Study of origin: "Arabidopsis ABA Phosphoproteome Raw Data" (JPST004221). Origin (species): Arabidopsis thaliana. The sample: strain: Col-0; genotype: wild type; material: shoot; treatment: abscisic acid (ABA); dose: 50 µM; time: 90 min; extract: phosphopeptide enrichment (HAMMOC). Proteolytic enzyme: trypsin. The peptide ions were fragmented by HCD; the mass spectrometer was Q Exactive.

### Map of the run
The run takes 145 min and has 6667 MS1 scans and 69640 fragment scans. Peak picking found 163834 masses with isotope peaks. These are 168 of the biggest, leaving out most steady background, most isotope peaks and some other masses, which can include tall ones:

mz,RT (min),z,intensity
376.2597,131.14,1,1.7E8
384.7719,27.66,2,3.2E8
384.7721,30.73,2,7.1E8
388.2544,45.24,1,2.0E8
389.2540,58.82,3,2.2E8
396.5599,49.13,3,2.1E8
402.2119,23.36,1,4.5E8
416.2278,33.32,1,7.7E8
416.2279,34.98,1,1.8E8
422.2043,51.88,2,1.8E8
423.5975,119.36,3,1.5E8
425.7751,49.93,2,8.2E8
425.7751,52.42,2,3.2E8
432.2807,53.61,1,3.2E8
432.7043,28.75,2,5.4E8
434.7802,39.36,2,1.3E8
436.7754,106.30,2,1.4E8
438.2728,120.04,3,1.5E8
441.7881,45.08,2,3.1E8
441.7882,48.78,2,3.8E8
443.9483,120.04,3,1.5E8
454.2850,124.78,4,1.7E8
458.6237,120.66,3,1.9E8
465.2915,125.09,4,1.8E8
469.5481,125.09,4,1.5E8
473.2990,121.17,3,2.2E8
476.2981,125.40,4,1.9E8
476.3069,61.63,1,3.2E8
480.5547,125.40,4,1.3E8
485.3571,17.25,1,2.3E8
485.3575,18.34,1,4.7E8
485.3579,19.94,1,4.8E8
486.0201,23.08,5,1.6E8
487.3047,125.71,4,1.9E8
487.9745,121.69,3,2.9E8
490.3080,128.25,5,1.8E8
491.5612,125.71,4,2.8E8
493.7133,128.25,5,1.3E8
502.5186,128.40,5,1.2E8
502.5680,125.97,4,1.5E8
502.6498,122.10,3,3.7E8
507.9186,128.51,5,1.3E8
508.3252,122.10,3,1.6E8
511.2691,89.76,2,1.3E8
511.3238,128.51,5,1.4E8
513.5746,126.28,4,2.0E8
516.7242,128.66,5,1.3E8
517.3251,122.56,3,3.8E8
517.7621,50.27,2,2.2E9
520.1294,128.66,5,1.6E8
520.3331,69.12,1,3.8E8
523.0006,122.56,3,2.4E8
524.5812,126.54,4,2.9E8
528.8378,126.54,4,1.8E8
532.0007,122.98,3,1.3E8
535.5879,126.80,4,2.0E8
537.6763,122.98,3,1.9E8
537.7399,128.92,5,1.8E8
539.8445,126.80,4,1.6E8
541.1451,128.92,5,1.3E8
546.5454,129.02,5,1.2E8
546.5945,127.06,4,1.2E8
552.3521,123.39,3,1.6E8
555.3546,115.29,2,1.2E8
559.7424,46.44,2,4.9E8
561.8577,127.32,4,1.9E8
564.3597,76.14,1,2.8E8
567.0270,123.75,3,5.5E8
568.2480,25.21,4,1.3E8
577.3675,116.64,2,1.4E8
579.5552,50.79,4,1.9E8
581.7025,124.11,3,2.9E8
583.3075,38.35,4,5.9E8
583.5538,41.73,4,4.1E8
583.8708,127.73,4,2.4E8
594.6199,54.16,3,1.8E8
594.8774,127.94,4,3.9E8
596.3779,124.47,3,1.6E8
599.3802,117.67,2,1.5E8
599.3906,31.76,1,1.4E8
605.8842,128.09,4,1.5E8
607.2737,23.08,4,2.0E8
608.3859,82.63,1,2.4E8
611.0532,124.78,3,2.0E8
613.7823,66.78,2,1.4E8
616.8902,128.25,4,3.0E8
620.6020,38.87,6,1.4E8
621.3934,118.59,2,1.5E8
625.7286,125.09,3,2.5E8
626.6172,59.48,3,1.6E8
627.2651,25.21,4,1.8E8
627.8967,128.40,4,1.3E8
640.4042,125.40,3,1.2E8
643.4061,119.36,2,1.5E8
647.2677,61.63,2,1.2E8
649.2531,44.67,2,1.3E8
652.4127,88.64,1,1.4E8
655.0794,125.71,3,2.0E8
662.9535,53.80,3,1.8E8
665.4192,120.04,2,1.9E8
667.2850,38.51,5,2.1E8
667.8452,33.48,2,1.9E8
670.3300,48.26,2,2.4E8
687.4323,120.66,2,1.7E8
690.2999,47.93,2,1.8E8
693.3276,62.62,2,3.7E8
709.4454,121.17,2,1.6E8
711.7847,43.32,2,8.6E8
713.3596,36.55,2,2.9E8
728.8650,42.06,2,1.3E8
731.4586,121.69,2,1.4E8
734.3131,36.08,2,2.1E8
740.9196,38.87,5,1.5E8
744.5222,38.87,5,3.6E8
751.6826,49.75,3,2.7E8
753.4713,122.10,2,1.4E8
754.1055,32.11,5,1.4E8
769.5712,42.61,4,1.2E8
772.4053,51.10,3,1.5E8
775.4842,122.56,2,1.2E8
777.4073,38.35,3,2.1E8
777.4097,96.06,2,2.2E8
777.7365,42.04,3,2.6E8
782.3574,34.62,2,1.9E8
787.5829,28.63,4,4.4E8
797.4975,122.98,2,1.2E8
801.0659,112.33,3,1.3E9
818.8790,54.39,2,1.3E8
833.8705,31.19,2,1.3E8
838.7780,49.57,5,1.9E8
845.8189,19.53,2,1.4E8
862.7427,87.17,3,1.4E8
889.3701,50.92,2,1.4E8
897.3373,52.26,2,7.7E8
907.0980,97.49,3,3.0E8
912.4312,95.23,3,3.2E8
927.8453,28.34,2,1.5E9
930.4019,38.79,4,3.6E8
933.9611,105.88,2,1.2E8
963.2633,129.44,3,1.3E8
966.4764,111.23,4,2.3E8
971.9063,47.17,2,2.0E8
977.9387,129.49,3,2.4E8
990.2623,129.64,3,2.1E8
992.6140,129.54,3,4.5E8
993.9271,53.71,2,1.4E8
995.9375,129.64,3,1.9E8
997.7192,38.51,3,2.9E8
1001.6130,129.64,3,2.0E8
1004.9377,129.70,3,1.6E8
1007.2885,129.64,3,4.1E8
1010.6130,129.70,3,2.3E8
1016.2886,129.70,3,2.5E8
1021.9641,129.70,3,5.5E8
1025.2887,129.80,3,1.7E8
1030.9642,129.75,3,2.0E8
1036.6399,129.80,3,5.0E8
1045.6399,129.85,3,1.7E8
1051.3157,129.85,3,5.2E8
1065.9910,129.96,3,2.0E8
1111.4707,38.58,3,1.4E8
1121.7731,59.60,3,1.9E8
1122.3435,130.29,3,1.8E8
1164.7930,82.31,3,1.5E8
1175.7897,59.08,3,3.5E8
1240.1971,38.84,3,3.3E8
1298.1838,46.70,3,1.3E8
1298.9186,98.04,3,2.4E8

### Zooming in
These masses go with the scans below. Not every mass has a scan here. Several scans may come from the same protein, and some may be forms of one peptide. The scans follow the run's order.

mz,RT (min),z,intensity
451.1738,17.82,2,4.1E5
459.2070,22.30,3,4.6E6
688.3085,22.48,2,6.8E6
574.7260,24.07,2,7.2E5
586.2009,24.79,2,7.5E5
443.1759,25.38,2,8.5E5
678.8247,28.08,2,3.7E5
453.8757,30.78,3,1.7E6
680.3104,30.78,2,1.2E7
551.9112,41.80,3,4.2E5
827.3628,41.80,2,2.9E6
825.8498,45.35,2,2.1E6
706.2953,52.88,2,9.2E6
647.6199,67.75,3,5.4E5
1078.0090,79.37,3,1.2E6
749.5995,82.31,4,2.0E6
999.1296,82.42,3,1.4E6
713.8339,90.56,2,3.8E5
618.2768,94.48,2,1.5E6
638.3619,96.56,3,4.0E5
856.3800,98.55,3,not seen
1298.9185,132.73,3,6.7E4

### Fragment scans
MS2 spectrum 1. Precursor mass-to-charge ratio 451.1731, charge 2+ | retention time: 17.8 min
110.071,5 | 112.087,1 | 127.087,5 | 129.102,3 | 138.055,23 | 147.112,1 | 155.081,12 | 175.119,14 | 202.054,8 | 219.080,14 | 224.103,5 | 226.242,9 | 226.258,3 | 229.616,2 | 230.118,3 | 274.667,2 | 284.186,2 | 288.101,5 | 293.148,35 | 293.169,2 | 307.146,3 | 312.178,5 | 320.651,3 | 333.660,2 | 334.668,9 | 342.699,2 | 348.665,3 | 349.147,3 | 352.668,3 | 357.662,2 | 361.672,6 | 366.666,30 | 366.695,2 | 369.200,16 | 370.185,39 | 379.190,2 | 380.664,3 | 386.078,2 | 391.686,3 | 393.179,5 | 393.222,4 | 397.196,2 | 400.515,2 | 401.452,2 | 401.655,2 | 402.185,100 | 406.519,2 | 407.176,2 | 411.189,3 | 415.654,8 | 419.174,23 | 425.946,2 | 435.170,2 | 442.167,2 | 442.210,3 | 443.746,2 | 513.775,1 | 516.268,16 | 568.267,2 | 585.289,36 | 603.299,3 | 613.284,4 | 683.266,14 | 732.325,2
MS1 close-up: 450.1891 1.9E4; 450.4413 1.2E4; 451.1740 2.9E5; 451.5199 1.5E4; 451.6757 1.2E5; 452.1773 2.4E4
Marked peaks:
y(1)	175.119
y(2)	312.178
y(3)	369.200
y(4)	516.268
y(5)	683.266
y(6)++	415.654
b(2)	219.080
b(3)	386.078
y(5)-H3PO4	585.289
y(5)-H3PO4++	293.148
y(6)-H3PO4	732.325
y(6)-H3PO4++	366.666
b(2)-CH4SO	155.081
b(3)-H3PO4	288.101
b(4)-H3PO4	435.170
p-H3PO4++	402.185
p-CH4SO++	419.174
p-H2O++	442.167
Imm-H	110.071
Imm-R-NH3	112.087
Leading candidate: AM[+15.9949]S[+79.9663]FGHR
Est. probability: 0.99
From: Uncharacterized protein At1g76070 (At1g76070, Q9SGS5)

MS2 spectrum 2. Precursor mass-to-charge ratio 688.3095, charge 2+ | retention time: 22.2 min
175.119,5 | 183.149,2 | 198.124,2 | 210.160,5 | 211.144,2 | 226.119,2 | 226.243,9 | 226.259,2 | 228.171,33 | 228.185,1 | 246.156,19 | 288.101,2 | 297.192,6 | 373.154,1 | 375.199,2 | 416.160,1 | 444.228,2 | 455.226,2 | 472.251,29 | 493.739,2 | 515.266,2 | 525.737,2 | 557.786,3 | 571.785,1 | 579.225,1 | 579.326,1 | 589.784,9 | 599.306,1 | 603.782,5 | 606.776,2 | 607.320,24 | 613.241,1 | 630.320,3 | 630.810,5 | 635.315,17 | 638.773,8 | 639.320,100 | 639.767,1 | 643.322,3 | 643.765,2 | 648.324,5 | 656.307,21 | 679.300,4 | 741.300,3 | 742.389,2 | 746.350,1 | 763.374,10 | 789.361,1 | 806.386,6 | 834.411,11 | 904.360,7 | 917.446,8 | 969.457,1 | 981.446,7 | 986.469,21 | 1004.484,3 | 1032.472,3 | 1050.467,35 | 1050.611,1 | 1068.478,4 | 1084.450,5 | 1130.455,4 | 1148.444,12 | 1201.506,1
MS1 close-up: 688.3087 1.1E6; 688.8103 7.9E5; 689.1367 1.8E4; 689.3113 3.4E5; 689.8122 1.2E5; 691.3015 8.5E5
Marked peaks:
y(1)	175.119
y(2)	246.156
y(3)	375.199
y(4)	472.251
y(5)	635.315
y(6)	763.374
y(7)	834.411
y(8)	981.446
y(9)	1148.444
y(10)++	638.773
b(2)	228.171
b(5)	613.241
b(6)	741.300
b(7)	904.360
b(9)	1130.455
b(10)	1201.506
y(4)-NH3	455.226
y(6)-NH3	746.350
y(8)-CH4SO	917.446
y(9)-H3PO4	1050.467
y(9)-CH4SO	1084.450
y(9)-H3PO4++	525.737
y(10)-H3PO4++	589.784
y(10)-CH4SO++	606.776
b(2)-H2O	210.160
b(2)-NH3	211.144
b(3)-H3PO4	297.192
b(4)-H3PO4	444.228
b(5)-H3PO4	515.266
b(6)-H3PO4	643.322
b(7)-H3PO4	806.386
p-H3PO4++	639.320
p-CH4SO++	656.307
p-H2O++	679.300
Leading candidate: VKS[+79.9663]M[+15.9949]AQYPEAR
Est. probability: 0.99
From: Calmodulin-binding transcription activator 2 (CAMTA2, Q6NPP4)

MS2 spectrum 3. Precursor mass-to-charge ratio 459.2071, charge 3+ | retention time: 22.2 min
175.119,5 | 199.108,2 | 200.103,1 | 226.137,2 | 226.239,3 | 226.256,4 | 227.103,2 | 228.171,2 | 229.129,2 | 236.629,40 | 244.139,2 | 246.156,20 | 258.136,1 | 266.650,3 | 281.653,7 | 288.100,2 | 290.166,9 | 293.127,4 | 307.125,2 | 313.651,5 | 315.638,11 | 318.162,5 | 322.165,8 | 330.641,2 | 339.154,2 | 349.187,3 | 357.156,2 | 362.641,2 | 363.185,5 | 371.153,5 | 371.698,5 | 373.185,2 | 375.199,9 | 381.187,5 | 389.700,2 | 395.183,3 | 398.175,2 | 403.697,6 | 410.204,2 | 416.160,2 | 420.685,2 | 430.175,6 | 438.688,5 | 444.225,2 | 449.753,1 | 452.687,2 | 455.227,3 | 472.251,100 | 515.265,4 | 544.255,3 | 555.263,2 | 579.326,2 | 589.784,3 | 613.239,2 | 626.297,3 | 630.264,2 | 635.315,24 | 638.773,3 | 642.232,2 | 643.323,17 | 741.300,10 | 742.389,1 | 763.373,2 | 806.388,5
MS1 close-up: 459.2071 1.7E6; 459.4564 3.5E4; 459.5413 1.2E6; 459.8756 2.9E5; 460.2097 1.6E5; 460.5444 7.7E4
Same neutral mass as scan 2, at another charge and at about the same time. Recurring here: that scan's b(6), y(1), y(2), y(3), y(4), y(5), y(6) and y(10)++.
Marked peaks:
y(1)	175.119
y(2)	246.156
y(3)	375.199
y(4)	472.251
y(4)++	236.629
y(5)	635.315
y(5)++	318.162
y(6)	763.373
y(10)++	638.773
b(2)	228.171
b(5)	613.239
b(5)++	307.125
b(6)	741.300
b(6)++	371.153
b(7)++	452.687
y(2)-NH3	229.129
y(4)-NH3	455.227
y(6)-H2O++	373.185
y(10)-H3PO4++	589.784
y(10)-NH3++	630.264
b(4)-H3PO4	444.225
b(5)-H3PO4	515.265
b(5)-H3PO4++	258.136
b(6)-H3PO4	643.323
b(6)-H3PO4++	322.165
b(6)-NH3++	362.641
b(7)-H3PO4	806.388
b(7)-H3PO4++	403.697
int(PE-CO)	199.108
int(AQ)	200.103
int(PE)	227.103
Leading candidate: VKS[+79.9663]M[+15.9949]AQYPEAR
Est. probability: 0.99
From: Calmodulin-binding transcription activator 2 (CAMTA2, Q6NPP4)

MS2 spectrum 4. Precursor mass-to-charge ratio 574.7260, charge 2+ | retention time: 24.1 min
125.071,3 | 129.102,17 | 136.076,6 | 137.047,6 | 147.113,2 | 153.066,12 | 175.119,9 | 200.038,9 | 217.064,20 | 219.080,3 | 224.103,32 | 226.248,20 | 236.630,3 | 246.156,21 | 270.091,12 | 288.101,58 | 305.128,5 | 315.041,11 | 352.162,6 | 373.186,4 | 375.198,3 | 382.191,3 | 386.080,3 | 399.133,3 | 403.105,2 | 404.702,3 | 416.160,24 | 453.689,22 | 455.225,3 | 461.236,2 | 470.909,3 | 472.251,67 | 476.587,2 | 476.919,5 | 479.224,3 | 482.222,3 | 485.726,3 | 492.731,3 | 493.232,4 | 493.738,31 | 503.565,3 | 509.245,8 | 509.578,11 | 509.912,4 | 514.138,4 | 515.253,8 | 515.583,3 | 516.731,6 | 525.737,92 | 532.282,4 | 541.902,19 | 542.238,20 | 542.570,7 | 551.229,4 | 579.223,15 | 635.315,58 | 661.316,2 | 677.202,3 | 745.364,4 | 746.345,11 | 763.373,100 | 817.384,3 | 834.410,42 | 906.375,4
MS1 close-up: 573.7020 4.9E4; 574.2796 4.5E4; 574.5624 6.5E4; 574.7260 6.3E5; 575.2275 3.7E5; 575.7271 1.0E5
Compared with scan 3, the neutral mass is about 227.16 Da lighter. The peaks in common include that scan's y(1), y(2), y(3), y(4), y(4)++, y(5) and y(6). Shifted by that mass: scan 3's b(5) to 386.080 (b(3) here), b(6) to 514.138 (b(4) here).
Marked peaks:
y(1)	175.119
y(2)	246.156
y(3)	375.198
y(4)	472.251
y(4)++	236.630
y(5)	635.315
y(6)	763.373
y(6)++	382.191
y(7)	834.410
b(2)	315.041
b(3)	386.080
b(4)	514.138
b(5)	677.202
y(4)-NH3	455.225
y(6)-H2O	745.364
y(6)-NH3	746.345
y(6)-H2O++	373.186
y(7)-NH3	817.384
y(8)-H2O++	482.222
b(2)-H3PO4	217.064
b(3)-H3PO4	288.101
b(4)-H3PO4	416.160
b(5)-H3PO4	579.223
p-H3PO4++	525.737
int(M[+15.9949]A)	219.080
Imm-Y	136.076
Leading candidate: S[+79.9663]M[+15.9949]AQYPEAR
Est. probability: 0.99
From: Calmodulin-binding transcription activator 2 (CAMTA2, Q6NPP4)

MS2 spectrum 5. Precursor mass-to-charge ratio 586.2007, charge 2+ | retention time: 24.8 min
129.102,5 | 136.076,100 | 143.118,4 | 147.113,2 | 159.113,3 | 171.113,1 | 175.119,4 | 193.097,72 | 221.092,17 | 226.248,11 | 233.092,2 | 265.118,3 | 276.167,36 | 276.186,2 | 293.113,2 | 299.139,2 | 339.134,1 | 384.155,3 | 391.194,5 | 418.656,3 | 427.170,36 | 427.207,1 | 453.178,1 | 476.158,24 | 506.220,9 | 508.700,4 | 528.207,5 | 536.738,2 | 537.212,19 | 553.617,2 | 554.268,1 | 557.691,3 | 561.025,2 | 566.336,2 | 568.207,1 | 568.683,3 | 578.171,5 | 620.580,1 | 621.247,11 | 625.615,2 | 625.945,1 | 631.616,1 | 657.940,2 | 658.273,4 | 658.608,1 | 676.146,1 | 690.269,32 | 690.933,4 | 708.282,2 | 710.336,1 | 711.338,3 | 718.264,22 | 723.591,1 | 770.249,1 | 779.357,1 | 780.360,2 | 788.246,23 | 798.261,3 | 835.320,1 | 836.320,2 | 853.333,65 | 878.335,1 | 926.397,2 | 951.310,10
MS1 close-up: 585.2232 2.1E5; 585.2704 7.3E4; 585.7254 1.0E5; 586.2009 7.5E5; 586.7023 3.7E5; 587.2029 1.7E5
Marked peaks:
y(1)	175.119
y(2)	276.167
y(3)	391.194
y(4)	506.220
y(5)	621.247
y(6)	788.246
y(7)	951.310
y(7)++	476.158
y(8)++	557.691
b(2)	221.092
b(3)	384.155
y(6)-H3PO4	690.269
y(7)-H3PO4	853.333
y(7)-H3PO4++	427.170
y(8)-H3PO4++	508.700
b(4)-H3PO4	453.178
b(5)-H3PO4	568.207
b(7)-H3PO4	798.261
a(2)	193.097
p-H3PO4++	537.212
Imm-Y	136.076
Leading candidate: GYYS[+79.9663]DDDTR
Est. probability: 0.99
From: Uncharacterized protein At1g76070 (At1g76070, Q9SGS5)

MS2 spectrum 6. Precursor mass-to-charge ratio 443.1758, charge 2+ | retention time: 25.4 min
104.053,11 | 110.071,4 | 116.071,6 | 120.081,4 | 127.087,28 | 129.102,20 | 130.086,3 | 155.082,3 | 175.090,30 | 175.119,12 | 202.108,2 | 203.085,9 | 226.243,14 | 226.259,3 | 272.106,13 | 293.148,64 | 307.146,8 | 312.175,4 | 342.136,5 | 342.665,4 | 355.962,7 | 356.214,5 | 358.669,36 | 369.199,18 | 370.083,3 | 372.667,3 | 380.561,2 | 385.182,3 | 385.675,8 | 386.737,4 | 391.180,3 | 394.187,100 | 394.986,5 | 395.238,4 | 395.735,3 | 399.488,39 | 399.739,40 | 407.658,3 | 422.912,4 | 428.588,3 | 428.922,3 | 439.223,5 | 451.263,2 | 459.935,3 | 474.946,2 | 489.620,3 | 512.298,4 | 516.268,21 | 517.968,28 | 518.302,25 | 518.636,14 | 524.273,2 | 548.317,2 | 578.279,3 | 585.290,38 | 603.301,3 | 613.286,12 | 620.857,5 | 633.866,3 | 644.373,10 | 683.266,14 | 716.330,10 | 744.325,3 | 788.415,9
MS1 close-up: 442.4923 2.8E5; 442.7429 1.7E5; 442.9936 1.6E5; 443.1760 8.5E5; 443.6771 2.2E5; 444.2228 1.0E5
Against scan 1, the neutral mass is about 15.99 Da lighter. Recurring here: that scan's y(1), y(2), y(3), y(4) and y(5). Moved by the same mass, divided by the ion's charge: that scan's b(2) to 203.085, b(3) to 370.083, y(6)++ to 407.658.
Marked peaks:
y(1)	175.119
y(2)	312.175
y(3)	369.199
y(4)	516.268
y(5)	683.266
y(5)++	342.136
y(6)++	407.658
b(2)	203.085
b(3)	370.083
y(5)-H3PO4	585.290
y(5)-H3PO4++	293.148
y(6)-H3PO4	716.330
y(6)-H3PO4++	358.669
b(3)-H3PO4	272.106
a(2)	175.090
p-H3PO4++	394.187
Imm-M	104.053
Imm-H	110.071
Imm-F	120.081
Leading candidate: AMS[+79.9663]FGHR
Est. probability: 0.65
Other possibilities: AMS[+79.9663]FHGR 0.30
From: Uncharacterized protein At1g76070 (At1g76070, Q9SGS5), if the peptide is right

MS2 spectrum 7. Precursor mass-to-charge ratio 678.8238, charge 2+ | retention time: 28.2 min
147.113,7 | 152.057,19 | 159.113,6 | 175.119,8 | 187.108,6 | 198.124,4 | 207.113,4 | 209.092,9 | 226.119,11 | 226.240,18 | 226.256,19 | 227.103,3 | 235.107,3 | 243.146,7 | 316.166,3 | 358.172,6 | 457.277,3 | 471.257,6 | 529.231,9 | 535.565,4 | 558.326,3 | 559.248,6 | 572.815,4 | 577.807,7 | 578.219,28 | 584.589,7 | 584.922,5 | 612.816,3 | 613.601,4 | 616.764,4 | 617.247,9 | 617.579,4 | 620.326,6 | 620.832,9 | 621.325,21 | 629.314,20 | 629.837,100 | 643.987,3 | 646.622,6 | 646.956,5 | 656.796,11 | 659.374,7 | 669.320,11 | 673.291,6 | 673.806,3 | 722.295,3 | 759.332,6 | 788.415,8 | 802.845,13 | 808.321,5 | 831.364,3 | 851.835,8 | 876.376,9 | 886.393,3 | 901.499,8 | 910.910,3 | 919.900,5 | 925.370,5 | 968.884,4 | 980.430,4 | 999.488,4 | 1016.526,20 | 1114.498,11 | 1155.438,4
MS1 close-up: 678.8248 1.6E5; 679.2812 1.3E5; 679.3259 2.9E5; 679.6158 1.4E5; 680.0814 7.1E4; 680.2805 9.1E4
Marked peaks:
y(1)	147.113
y(7)	886.393
y(9)	1114.498
b(2)	243.146
b(3)	358.172
b(4)	471.257
y(4)-H3PO4	457.277
y(5)-H3PO4	558.326
y(6)-H3PO4	659.374
y(7)-H3PO4	788.415
y(8)-H3PO4	901.499
y(9)-H3PO4	1016.526
y(10)-H3PO4++	572.815
b(2)-NH3	226.119
p-H3PO4++	629.837
Leading candidate: NKDLETTIS[+79.9663]QK
Est. probability: 0.90
Other possibilities: NKDLETT[+79.9663]ISQK 0.05
From: non-specific serine/threonine protein kinase (C24_LOCUS9561, A0A5S9X3M0)

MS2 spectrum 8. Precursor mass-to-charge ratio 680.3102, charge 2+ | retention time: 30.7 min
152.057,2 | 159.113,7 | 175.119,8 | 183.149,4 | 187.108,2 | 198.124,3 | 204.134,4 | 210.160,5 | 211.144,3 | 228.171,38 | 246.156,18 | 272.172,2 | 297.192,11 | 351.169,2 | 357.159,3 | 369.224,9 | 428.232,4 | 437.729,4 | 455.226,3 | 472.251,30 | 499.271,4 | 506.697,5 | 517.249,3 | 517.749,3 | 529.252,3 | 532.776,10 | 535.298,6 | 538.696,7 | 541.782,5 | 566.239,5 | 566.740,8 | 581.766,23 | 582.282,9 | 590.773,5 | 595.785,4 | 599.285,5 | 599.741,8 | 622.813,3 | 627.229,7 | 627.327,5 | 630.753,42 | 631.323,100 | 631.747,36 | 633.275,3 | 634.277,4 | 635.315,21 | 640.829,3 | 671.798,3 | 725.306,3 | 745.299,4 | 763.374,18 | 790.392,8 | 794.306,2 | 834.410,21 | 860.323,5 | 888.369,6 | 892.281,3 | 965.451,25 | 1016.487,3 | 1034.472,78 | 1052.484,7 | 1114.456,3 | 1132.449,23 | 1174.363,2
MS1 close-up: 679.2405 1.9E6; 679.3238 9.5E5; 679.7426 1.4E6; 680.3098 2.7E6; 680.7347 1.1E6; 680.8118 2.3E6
Relative to scan 3, the neutral mass is about 15.99 Da lighter. Shared peaks include that scan's b(2), y(1), y(2), y(4), y(5) and y(6). Shifted by that mass: that scan's b(6) to 725.306.
Marked peaks:
y(1)	175.119
y(2)	246.156
y(4)	472.251
y(5)	635.315
y(6)	763.374
y(7)	834.410
y(8)	965.451
y(9)	1132.449
b(2)	228.171
b(6)	725.306
b(7)	888.369
b(9)	1114.456
y(4)-NH3	455.226
y(9)-H3PO4	1034.472
b(2)-H2O	210.160
b(2)-NH3	211.144
b(3)-H3PO4	297.192
b(4)-H3PO4	428.232
b(5)-H3PO4	499.271
b(6)-H3PO4	627.327
b(7)-H3PO4	790.392
b(9)-H3PO4	1016.487
p-H3PO4++	631.323
p-NH3++	671.798
Leading candidate: VKS[+79.9663]MAQYPEAR
Est. probability: 0.99
From: Calmodulin-binding transcription activator 2 (CAMTA2, Q6NPP4)

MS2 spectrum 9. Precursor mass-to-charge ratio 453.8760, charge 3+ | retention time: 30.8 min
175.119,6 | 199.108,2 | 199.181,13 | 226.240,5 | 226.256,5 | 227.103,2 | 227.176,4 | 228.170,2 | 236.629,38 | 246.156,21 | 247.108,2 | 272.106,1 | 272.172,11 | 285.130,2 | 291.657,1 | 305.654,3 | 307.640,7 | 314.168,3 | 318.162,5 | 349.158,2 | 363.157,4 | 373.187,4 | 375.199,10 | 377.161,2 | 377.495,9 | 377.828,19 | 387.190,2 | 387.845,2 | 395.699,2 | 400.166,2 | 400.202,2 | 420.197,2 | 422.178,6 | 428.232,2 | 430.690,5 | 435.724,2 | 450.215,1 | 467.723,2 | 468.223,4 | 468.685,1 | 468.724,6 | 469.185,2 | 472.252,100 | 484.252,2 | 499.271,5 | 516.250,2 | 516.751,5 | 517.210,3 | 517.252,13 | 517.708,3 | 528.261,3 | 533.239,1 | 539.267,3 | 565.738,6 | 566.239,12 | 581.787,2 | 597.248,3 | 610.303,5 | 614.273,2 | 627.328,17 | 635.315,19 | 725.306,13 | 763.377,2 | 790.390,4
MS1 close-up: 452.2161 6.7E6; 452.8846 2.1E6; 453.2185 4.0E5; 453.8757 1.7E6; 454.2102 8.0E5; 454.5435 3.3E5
Same neutral mass as scan 8, at another charge and at about the same time. The peaks in common include that scan's b(2), b(6), y(1), y(2), y(4), y(5) and y(6).
Marked peaks:
y(1)	175.119
y(2)	246.156
y(3)	375.199
y(4)	472.252
y(4)++	236.629
y(5)	635.315
y(5)++	318.162
y(6)	763.377
b(2)	228.170
b(5)	597.248
b(6)	725.306
b(6)++	363.157
y(6)-H2O++	373.187
y(10)-H3PO4++	581.787
b(3)-H2O	377.161
b(4)-H3PO4	428.232
b(5)-H3PO4	499.271
b(6)-H3PO4	627.328
b(6)-H3PO4++	314.168
b(7)-H3PO4	790.390
b(7)-H3PO4++	395.699
int(PE-CO)	199.108
int(PE)	227.103
Leading candidate: VKS[+79.9663]MAQYPEAR
Est. probability: 0.99
From: Calmodulin-binding transcription activator 2 (CAMTA2, Q6NPP4)

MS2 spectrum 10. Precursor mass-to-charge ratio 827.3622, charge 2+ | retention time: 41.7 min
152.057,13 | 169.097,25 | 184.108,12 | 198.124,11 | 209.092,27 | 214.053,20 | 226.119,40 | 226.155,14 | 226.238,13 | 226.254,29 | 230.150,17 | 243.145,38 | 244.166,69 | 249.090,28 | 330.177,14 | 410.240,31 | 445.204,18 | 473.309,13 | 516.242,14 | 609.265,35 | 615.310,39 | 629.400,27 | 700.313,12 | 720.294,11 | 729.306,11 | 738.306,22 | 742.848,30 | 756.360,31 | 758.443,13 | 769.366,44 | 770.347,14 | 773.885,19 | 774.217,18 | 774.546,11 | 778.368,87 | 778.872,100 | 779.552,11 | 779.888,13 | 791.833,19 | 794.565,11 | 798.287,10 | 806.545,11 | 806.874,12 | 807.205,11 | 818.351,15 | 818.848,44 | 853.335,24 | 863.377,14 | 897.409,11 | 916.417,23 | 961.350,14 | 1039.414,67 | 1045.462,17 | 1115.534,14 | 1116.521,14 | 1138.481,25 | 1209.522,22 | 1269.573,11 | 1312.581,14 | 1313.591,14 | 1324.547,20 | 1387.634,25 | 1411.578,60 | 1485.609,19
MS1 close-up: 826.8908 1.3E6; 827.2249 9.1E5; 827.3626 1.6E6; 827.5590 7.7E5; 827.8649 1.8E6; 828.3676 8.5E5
Marked peaks:
y(2)	244.166
y(5)	609.265
y(6)	738.306
y(7)	853.335
y(8)	1039.414
y(9)	1138.481
y(10)	1209.522
y(11)	1324.547
y(12)	1411.578
y(13)++	770.347
b(2)	243.145
b(3)	330.177
b(4)	445.204
b(5)	516.242
b(6)	615.310
b(8)	916.417
b(9)	1045.462
y(2)-H2O	226.155
y(6)-H2O	720.294
y(12)-H3PO4	1313.591
b(2)-NH3	226.119
b(12)-H3PO4	1312.581
p-H3PO4++	778.368
p-H2O++	818.351
p-NH3++	818.848
p-H3PO4++ iso1	778.872
Leading candidate: NKSDAVWDEPTS[+79.9663]PK
Est. probability: 0.95
From: Uncharacterized protein At1g76070 (At1g76070, Q9SGS5)

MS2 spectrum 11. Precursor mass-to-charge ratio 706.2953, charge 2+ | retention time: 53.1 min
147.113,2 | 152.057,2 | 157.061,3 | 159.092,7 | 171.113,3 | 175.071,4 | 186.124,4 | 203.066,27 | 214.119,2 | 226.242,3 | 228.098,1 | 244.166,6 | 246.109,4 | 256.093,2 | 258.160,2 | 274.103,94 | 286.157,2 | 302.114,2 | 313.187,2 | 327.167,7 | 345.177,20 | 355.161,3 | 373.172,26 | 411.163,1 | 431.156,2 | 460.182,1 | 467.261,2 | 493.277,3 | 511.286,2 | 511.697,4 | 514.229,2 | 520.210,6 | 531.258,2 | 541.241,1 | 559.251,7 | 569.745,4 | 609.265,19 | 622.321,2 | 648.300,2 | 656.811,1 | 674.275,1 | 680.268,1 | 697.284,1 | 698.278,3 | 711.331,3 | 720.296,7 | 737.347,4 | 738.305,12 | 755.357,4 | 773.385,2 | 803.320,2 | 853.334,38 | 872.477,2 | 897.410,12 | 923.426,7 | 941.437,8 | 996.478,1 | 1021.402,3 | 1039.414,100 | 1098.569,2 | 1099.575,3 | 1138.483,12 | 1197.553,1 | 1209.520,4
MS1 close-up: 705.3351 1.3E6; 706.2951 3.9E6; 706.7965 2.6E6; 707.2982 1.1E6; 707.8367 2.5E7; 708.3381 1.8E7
Against scan 10, this peptide measures about 242.13 Da lighter. Shared peaks include that scan's y(2), y(5), y(6), y(7), y(8), y(9) and y(10). Shifted by that mass: that scan's b(4) to 203.066 (b(2) here), b(5) to 274.103 (b(3) here), b(6) to 373.172 (b(4) here), b(8) to 674.275 (b(6) here), b(9) to 803.320 (b(7) here).
Marked peaks:
y(1)	147.113
y(2)	244.166
y(3)	411.163
y(5)	609.265
y(6)	738.305
y(7)	853.334
y(8)	1039.414
y(8)++	520.210
y(9)	1138.483
y(9)++	569.745
y(10)	1209.520
b(2)	203.066
b(3)	274.103
b(4)	373.172
b(5)	559.251
b(6)	674.275
b(7)	803.320
y(3)-H3PO4	313.187
y(5)-H3PO4	511.286
y(6)-H2O	720.296
y(7)-H3PO4	755.357
y(8)-H3PO4	941.437
y(8)-H2O	1021.402
y(8)-NH3++	511.697
b(3)-H2O	256.093
b(4)-H2O	355.161
b(5)-H2O	541.241
a(2)	175.071
a(3)	246.109
a(4)	345.177
a(5)	531.258
p-H2O++	697.284
int(AV)	171.113
int(VW-CO)	258.160
int(VW)	286.157
int(WD)	302.114
int(WDE)	431.156
Imm-W	159.092
Leading candidate: SDAVWDEPTS[+79.9663]PK
Est. probability: 0.99
From: Uncharacterized protein At1g76070 (At1g76070, Q9SGS5)

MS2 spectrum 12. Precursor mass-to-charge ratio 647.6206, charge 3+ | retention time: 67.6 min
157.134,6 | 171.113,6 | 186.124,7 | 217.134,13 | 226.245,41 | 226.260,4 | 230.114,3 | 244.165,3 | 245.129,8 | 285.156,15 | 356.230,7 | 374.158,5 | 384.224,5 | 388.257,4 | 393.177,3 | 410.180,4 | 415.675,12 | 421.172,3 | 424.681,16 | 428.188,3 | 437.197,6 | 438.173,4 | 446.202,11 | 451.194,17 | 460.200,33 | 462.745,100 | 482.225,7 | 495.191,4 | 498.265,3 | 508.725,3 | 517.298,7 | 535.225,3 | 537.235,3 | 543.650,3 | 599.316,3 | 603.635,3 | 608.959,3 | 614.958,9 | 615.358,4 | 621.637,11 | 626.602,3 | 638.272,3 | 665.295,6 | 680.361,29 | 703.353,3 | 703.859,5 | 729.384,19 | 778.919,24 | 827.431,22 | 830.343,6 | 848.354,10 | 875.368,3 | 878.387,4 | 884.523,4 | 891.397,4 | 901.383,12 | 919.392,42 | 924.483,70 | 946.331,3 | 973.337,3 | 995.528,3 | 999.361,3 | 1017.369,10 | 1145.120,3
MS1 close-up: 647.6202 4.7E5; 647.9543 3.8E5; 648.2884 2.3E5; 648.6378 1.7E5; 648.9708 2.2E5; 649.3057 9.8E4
Marked peaks:
y(3)	388.257
y(4)	517.298
y(5)	680.361
y(6)	827.431
y(7)	924.483
y(7)++	462.745
y(8)	995.528
y(8)++	498.265
y(12)++	703.353
b(9)	946.331
b(10)	1017.369
b(5)-H3PO4	438.173
b(6)-H3PO4	535.225
b(8)-H3PO4++	374.158
b(9)-H3PO4	848.354
b(9)-H3PO4++	424.681
b(10)-H3PO4	919.392
b(10)-H2O	999.361
b(10)-H3PO4++	460.200
b(11)-H3PO4++	508.725
p-H3PO4+++	614.958
int(PF-CO)	217.134
int(PF)	245.129
int(YEQ)	421.172
int(PPDTA)	482.225
int(PFYE)	537.235
int(PFYEQ)	665.295
y(12)++ iso1	703.859
Leading candidate: GSSS[+79.9663]HPPDTAPFYEQIK
Est. probability: 0.45
Other possibilities: GSS[+79.9663]SHPPDTAPFYEQIK 0.30; GS[+79.9663]SSHPPDTAPFYEQIK 0.25
From: Probable transcription factor At3g04930 (At3g04930, Q9CAV7)

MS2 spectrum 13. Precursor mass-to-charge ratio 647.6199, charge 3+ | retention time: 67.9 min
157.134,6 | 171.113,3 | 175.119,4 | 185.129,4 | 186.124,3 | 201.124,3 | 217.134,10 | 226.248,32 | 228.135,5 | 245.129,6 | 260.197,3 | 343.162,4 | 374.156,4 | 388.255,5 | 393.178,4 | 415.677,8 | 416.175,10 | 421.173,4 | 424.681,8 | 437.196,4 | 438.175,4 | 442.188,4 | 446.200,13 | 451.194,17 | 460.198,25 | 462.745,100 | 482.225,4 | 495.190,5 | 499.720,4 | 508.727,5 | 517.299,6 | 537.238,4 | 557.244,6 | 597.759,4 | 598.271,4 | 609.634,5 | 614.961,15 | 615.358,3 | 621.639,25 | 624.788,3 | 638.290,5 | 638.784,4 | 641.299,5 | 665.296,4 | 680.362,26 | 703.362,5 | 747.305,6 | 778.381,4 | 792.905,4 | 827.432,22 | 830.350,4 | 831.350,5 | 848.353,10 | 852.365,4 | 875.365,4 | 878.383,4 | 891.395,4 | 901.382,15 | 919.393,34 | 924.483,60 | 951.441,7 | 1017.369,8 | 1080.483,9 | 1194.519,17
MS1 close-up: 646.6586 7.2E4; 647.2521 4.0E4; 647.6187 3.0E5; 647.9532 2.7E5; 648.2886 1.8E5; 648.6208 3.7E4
Marked peaks:
y(2)	260.197
y(3)	388.255
y(4)	517.299
y(5)	680.362
y(6)	827.432
y(7)	924.483
y(7)++	462.745
b(10)	1017.369
b(5)-H3PO4	438.175
b(8)-H3PO4	747.305
b(8)-H3PO4++	374.156
b(9)-H3PO4	848.353
b(9)-H3PO4++	424.681
b(10)-H3PO4	919.393
b(10)-H3PO4++	460.198
b(11)-H3PO4++	508.727
p-H3PO4+++	614.961
int(PF-CO)	217.134
int(PF)	245.129
int(YEQ)	421.173
int(PPDTA)	482.225
int(PFYE)	537.238
int(PFYEQ)	665.296
int(PFYEQI)	778.381
Leading candidate: GSSS[+79.9663]HPPDTAPFYEQIK
Est. probability: 0.45
Other possibilities: GSS[+79.9663]SHPPDTAPFYEQIK 0.30; GS[+79.9663]SSHPPDTAPFYEQIK 0.25
From: Probable transcription factor At3g04930 (At3g04930, Q9CAV7)

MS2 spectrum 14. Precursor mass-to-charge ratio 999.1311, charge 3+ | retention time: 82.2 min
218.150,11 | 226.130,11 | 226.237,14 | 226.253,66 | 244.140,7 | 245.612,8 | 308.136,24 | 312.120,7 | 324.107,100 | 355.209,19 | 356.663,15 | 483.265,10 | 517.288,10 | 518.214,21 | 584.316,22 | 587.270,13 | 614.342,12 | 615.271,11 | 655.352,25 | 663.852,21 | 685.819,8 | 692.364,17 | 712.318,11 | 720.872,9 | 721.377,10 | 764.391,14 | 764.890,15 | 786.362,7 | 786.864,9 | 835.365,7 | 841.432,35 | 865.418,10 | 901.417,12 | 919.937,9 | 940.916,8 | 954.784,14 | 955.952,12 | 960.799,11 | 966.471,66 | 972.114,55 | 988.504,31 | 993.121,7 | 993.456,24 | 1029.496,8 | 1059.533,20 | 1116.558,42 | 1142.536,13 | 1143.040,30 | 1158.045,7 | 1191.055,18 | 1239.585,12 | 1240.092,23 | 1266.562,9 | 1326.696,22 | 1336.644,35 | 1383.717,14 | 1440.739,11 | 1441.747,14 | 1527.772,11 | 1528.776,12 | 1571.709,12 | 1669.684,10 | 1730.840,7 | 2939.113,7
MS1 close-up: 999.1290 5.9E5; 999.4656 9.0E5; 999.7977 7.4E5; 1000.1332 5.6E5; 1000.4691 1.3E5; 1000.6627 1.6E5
Marked peaks:
y(2)	218.150
y(3)	355.209
y(4)	483.265
y(5)	584.316
y(6)	655.352
y(7)	841.432
y(8)	988.504
y(9)	1059.533
y(10)	1116.558
y(12)	1326.696
y(12)++	663.852
y(13)	1383.717
y(13)++	692.364
y(14)	1440.739
y(14)++	720.872
y(15)	1527.772
y(15)++	764.391
y(17)++	865.418
y(23)++	1142.536
y(24)++	1191.055
y(25)++	1239.585
y(27)++	1336.644
b(2)	324.107
b(4)	518.214
b(5)	615.271
b(5)++	308.136
b(6)	712.318
b(6)++	356.663
b(9)	993.456
b(12)	1266.562
b(17)	1669.684
b(2)-H3PO4	226.130
b(5)-H3PO4	517.288
b(6)-H3PO4	614.342
b(14)-H3PO4++	685.819
b(17)-H3PO4	1571.709
b(17)-H3PO4++	786.362
b(20)-H3PO4++	919.937
a(5)	587.270
p-H3PO4+++	966.471
p-H2O+++	993.121
y(14)++ iso1	721.377
y(15)++ iso1	764.890
b(17)-H3PO4++ iso1	786.864
y(23)++ iso1	1143.040
y(25)++ iso1	1240.092
y(14) iso1	1441.747
y(15) iso1	1528.776
Leading candidate: RS[+79.9663]PPPPPPSSGESDSGGPLGAFWATQHAK
Est. probability: 0.99
From: non-specific serine/threonine protein kinase (C24_LOCUS9561, A0A5S9X3M0)

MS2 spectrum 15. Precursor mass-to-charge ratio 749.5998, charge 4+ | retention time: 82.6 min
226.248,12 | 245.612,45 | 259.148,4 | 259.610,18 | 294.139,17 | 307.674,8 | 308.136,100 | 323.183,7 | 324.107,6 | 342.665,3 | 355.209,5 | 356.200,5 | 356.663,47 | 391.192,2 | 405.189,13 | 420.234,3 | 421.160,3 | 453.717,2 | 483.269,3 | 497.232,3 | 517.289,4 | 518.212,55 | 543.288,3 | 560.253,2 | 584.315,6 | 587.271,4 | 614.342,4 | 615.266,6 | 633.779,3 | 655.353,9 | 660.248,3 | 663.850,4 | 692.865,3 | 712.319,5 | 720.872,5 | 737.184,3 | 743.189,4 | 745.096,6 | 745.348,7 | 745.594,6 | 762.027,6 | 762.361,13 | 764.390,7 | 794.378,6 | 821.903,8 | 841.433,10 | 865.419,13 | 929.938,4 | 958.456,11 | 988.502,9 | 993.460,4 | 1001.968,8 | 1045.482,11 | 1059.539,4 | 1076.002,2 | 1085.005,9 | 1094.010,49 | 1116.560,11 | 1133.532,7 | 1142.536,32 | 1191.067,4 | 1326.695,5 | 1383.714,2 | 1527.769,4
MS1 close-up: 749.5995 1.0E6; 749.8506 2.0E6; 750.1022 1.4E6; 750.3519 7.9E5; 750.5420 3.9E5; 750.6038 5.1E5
The same neutral mass as scan 14, in a different charge state and at about the same time. Recurring here: scan 14's y(12)++, y(13), y(14)++, y(15), y(15)++, y(17)++, y(23)++ and y(24)++.
Marked peaks:
y(3)	355.209
y(4)	483.269
y(5)	584.315
y(6)	655.353
y(7)	841.433
y(8)	988.502
y(9)	1059.539
y(10)	1116.560
y(12)	1326.695
y(12)++	663.850
y(13)	1383.714
y(14)++	720.872
y(15)	1527.769
y(15)++	764.390
y(16)++	821.903
y(17)++	865.419
y(18)++	929.938
y(19)++	958.456
y(20)++	1001.968
y(21)++	1045.482
y(22)++	1094.010
y(23)++	1142.536
y(23)+++	762.027
y(24)++	1191.067
y(24)+++	794.378
b(2)	324.107
b(3)	421.160
b(4)	518.212
b(4)++	259.610
b(5)	615.266
b(5)++	308.136
b(6)	712.319
b(6)++	356.663
b(7)++	405.189
b(8)++	453.717
b(9)	993.460
b(9)++	497.232
b(12)++	633.779
y(22)-H2O++	1085.005
y(23)-H2O++	1133.532
b(3)-H3PO4	323.183
b(4)-H3PO4	420.234
b(5)-H3PO4	517.289
b(5)-H3PO4++	259.148
b(6)-H3PO4	614.342
b(6)-H3PO4++	307.674
b(7)-H3PO4++	356.200
b(11)-H2O++	560.253
a(5)	587.271
p-H2O++++	745.096
p-NH3++++	745.348
p-NH3++++ iso1	745.594
y(23)+++ iso1	762.361
Leading candidate: RS[+79.9663]PPPPPPSSGESDSGGPLGAFWATQHAK
Est. probability: 0.99
From: non-specific serine/threonine protein kinase (C24_LOCUS9561, A0A5S9X3M0)

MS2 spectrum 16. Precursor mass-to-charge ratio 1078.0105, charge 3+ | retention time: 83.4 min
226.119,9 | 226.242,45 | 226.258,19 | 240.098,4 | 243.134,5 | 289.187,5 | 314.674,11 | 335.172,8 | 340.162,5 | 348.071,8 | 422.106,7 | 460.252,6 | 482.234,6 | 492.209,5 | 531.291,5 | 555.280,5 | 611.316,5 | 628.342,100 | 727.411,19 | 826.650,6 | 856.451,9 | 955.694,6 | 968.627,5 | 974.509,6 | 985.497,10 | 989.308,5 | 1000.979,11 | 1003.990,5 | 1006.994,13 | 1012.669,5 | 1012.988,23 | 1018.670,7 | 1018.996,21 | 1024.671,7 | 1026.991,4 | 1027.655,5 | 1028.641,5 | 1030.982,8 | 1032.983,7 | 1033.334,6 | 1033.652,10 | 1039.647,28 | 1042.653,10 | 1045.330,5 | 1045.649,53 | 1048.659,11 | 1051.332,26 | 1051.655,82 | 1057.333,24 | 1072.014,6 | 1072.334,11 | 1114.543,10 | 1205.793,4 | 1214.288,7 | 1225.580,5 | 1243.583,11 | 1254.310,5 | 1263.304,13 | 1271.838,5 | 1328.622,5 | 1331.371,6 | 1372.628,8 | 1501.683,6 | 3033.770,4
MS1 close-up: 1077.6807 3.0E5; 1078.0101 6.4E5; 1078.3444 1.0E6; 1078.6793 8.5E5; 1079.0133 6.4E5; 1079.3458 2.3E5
Marked peaks: none
Leading candidate: no peptide assigned

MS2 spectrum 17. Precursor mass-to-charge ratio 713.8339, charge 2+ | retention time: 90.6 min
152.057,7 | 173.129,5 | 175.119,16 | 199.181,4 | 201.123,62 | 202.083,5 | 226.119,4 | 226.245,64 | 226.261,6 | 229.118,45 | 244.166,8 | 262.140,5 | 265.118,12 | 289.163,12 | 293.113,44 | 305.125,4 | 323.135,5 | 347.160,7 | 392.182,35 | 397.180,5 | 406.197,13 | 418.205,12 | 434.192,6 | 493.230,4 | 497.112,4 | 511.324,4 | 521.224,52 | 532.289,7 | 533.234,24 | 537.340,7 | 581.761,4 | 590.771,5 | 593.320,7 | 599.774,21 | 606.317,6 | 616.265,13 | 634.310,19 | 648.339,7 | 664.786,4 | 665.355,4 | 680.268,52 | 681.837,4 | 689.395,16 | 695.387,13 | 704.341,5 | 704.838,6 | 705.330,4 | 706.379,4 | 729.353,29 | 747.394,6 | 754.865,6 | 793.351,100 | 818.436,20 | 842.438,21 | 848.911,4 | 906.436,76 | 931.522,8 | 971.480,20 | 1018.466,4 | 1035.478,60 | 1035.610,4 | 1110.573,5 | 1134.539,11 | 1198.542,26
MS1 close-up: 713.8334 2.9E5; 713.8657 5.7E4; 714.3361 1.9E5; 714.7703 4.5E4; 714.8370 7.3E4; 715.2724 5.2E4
Marked peaks:
y(1)	175.119
y(2)	289.163
y(3)	418.205
y(4)	533.234
y(5)	680.268
y(6)	793.351
y(6)++	397.180
y(7)	906.436
y(8)	1035.478
y(9)	1198.542
y(9)++	599.774
b(2)	229.118
b(3)	392.182
b(4)	521.224
b(5)	634.310
b(6)	747.394
y(5)-CH4SO	616.265
y(6)-CH4SO	729.353
y(7)-CH4SO	842.438
y(8)-CH4SO	971.480
y(9)-CH4SO	1134.539
y(9)-H2O++	590.771
a(2)	201.123
a(4)	493.230
a(5)	606.317
int(YE-CO)	265.118
int(YE)	293.113
int(LYE)	406.197
Leading candidate: DLYEILM[+15.9949]DENR
Est. probability: 0.99
From: Aha1 domain-containing protein (MEC18.18, Q9LHL7)

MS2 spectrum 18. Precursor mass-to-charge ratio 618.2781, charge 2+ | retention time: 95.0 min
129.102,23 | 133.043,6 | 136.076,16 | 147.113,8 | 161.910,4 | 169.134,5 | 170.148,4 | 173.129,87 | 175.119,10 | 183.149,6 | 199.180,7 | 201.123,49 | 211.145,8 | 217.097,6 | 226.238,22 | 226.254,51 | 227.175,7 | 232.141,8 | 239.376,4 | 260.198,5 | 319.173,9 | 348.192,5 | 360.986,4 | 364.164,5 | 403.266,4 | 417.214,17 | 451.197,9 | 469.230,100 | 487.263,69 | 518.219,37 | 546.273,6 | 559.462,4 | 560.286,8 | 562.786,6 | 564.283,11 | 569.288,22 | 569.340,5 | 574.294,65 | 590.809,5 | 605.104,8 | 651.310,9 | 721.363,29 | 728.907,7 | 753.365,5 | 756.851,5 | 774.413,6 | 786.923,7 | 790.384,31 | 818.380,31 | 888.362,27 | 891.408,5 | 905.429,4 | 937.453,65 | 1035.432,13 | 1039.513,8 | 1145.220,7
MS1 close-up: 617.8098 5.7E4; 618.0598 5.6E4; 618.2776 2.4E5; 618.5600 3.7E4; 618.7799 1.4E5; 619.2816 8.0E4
Marked peaks:
y(1)	175.119
y(2)	232.141
y(3)	319.173
y(5)	487.263
y(6)	574.294
y(7)	721.363
y(8)	888.362
y(9)	1035.432
y(9)++	518.219
b(2)	201.123
b(3)	348.192
y(8)-H3PO4	790.384
y(9)-H3PO4	937.453
y(9)-H3PO4++	469.230
b(4)-H3PO4	417.214
b(5)-H3PO4	564.283
b(6)-H3PO4	651.310
a(2)	173.129
p-H3PO4++	569.288
Leading candidate: SIFS[+79.9663]FSPASGR
Est. probability: 0.99
From: Uncharacterized protein At1g76070 (At1g76070, Q9SGS5)

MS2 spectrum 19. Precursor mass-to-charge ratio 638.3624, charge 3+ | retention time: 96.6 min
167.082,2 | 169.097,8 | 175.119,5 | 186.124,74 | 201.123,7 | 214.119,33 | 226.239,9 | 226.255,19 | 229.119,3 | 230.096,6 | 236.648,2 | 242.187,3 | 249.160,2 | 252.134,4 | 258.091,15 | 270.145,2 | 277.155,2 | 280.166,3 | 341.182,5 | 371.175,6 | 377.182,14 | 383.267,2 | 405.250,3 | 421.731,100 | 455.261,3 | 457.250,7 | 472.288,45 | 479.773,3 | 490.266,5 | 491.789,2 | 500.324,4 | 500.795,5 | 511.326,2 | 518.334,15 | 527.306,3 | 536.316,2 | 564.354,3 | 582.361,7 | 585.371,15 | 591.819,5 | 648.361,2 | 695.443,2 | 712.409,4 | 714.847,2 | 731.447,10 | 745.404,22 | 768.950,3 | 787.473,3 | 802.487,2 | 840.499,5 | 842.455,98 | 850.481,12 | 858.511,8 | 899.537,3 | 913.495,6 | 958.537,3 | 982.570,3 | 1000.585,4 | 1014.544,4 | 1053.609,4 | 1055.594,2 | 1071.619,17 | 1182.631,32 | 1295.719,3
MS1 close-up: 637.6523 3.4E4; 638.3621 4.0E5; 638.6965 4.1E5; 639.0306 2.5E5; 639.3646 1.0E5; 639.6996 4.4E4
Marked peaks:
y(1)	175.119
y(4)	472.288
y(4)++	236.648
y(5)	585.371
y(6)	745.404
y(7)	842.455
y(7)++	421.731
y(8)	913.495
y(8)++	457.250
y(9)	1014.544
y(11)	1182.631
y(11)++	591.819
y(12)	1295.719
y(12)++	648.361
y(13)++	712.409
y(14)++	768.950
y(15)++	850.481
b(2)	214.119
b(3)	377.182
b(4)	490.266
b(6)	731.447
b(8)	899.537
b(9)	1000.585
b(9)++	500.795
b(10)	1071.619
b(10)++	536.316
y(4)-NH3	455.261
b(9)-H2O	982.570
b(9)-H2O++	491.789
b(10)-H2O	1053.609
b(10)-H2O++	527.306
a(2)	186.124
int(PA)	169.097
int(SI)	201.123
int(PC[+57.0215]-CO)	230.096
int(IK)	242.187
int(YI-CO)	249.160
int(PAT-H2O)	252.134
int(PC[+57.0215])	258.091
int(PAT)	270.145
int(YI)	277.155
int(PATA)	341.182
int(PC[+57.0215]I)	371.175
int(YIK)	405.250
int(YIKI)	518.334
Leading candidate: NVYIKIPATAPC[+57.0215]IPSIR
Est. probability: 0.99
From: Transaldolase (AN1_LOCUS22108, A0A654G0W2)

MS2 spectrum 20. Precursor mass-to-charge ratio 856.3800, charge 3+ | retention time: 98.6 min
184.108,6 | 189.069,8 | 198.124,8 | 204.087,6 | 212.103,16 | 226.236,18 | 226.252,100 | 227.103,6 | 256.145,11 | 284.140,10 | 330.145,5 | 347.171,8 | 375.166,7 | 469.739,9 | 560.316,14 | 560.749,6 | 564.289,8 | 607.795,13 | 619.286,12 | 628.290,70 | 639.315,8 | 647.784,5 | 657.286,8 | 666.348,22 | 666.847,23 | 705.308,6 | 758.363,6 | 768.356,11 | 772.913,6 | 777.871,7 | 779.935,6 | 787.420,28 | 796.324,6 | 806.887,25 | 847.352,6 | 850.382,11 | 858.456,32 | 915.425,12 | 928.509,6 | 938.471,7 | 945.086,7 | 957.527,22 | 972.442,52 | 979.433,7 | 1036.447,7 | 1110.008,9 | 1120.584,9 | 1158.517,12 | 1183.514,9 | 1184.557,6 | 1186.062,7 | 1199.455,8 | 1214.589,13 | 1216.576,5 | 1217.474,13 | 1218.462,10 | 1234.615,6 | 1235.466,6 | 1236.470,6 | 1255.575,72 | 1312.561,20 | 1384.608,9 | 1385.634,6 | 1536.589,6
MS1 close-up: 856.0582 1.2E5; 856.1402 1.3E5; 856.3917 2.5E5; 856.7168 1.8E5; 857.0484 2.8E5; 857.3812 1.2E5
Marked peaks:
y(5)	639.315
y(6)	768.356
y(7)	915.425
y(8)	972.442
y(9)	1158.517
y(10)	1255.575
y(10)++	628.290
y(11)	1384.608
b(10)	979.433
b(11)	1036.447
b(12)	1183.514
b(13)	1312.561
b(14)++	705.308
y(10)-H2O++	619.286
b(2)-H3PO4	198.124
b(11)-H3PO4	938.471
b(11)-H3PO4++	469.739
b(13)-H3PO4	1214.589
b(13)-H3PO4++	607.795
b(13)-H2O++	647.784
b(16)-H3PO4++	777.871
p-H2O+++	850.382
int(EP)	227.103
int(PW-CO)	256.145
int(PW)	284.140
Leading candidate: S[+79.9663]KPASAAGTQGFEPWGFETESFR
Est. probability: 0.60
Other possibilities: SKPAS[+79.9663]AAGTQGFEPWGFETESFR 0.25; SKPASAAGT[+79.9663]QGFEPWGFETESFR 0.05
From: non-specific serine/threonine protein kinase (C24_LOCUS9561, A0A5S9X3M0)

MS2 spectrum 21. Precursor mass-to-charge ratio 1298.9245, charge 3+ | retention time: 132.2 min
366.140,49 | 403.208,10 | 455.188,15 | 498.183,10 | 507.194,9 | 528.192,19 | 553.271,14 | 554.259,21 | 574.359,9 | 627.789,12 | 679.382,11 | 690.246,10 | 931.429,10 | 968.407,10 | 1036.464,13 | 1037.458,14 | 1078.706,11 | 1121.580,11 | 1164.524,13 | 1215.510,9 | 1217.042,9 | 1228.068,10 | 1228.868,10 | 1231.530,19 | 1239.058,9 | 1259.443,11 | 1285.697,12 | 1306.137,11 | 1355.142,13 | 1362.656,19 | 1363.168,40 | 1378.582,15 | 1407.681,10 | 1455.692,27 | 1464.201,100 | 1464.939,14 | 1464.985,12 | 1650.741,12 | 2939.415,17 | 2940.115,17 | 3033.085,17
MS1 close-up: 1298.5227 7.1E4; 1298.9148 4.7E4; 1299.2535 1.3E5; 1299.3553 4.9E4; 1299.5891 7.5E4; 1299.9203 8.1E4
Marked peaks: none
Leading candidate: no confident match

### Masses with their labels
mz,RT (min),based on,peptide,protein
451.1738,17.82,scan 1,AM[+15.9949]S[+79.9663]FGHR,At1g76070
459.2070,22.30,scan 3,VKS[+79.9663]M[+15.9949]AQYPEAR,CAMTA2
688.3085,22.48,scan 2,VKS[+79.9663]M[+15.9949]AQYPEAR,CAMTA2
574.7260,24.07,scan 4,S[+79.9663]M[+15.9949]AQYPEAR,CAMTA2
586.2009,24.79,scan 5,GYYS[+79.9663]DDDTR,At1g76070
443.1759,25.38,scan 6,AMS[+79.9663]FGHR (uncertain),"At1g76070, if the peptide is right"
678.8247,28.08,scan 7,NKDLETTIS[+79.9663]QK (site uncertain),non-specific serine/threonine protein kinase (A0A5S9X3M0)
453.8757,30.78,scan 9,VKS[+79.9663]MAQYPEAR,CAMTA2
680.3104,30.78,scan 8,VKS[+79.9663]MAQYPEAR,CAMTA2
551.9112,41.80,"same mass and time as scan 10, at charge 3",NKSDAVWDEPTS[+79.9663]PK,At1g76070
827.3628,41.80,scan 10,NKSDAVWDEPTS[+79.9663]PK,At1g76070
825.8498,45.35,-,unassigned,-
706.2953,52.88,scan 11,SDAVWDEPTS[+79.9663]PK,At1g76070
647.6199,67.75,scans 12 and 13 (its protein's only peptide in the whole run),GSSS[+79.9663]HPPDTAPFYEQIK (site uncertain),At3g04930 (rests on one peptide)
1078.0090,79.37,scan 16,unassigned,-
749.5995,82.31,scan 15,RS[+79.9663]PPPPPPSSGESDSGGPLGAFWATQHAK,non-specific serine/threonine protein kinase (A0A5S9X3M0)
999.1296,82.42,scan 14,RS[+79.9663]PPPPPPSSGESDSGGPLGAFWATQHAK,non-specific serine/threonine protein kinase (A0A5S9X3M0)
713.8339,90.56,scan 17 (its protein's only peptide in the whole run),DLYEILM[+15.9949]DENR,MEC18.18 (rests on one peptide)
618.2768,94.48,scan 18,SIFS[+79.9663]FSPASGR,At1g76070
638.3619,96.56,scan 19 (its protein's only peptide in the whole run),NVYIKIPATAPC[+57.0215]IPSIR,Transaldolase (A0A654G0W2) (rests on one peptide)
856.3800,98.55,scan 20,S[+79.9663]KPASAAGTQGFEPWGFETESFR (site uncertain),non-specific serine/threonine protein kinase (A0A5S9X3M0)
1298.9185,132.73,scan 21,unassigned,-

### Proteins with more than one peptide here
- Scans 1, 5, 10, 11 and 18: 5 peptides of Uncharacterized protein At1g76070 (At1g76070, Q9SGS5). These scans cover residues 25-31, 74-87, 139-149 and 214-222 of its 272 residues. Scan 6 may belong here too.
- Scans 2, 3, 4, 8 and 9: 2 peptides of Calmodulin-binding transcription activator 2 (CAMTA2, Q6NPP4). These scans cover residues 982-992 of its 1050 residues.
- Scans 7, 14, 15 and 20: 3 peptides of non-specific serine/threonine protein kinase (C24_LOCUS9561, A0A5S9X3M0). These scans cover residues 348-376, 426-436 and 613-635 of its 683 residues.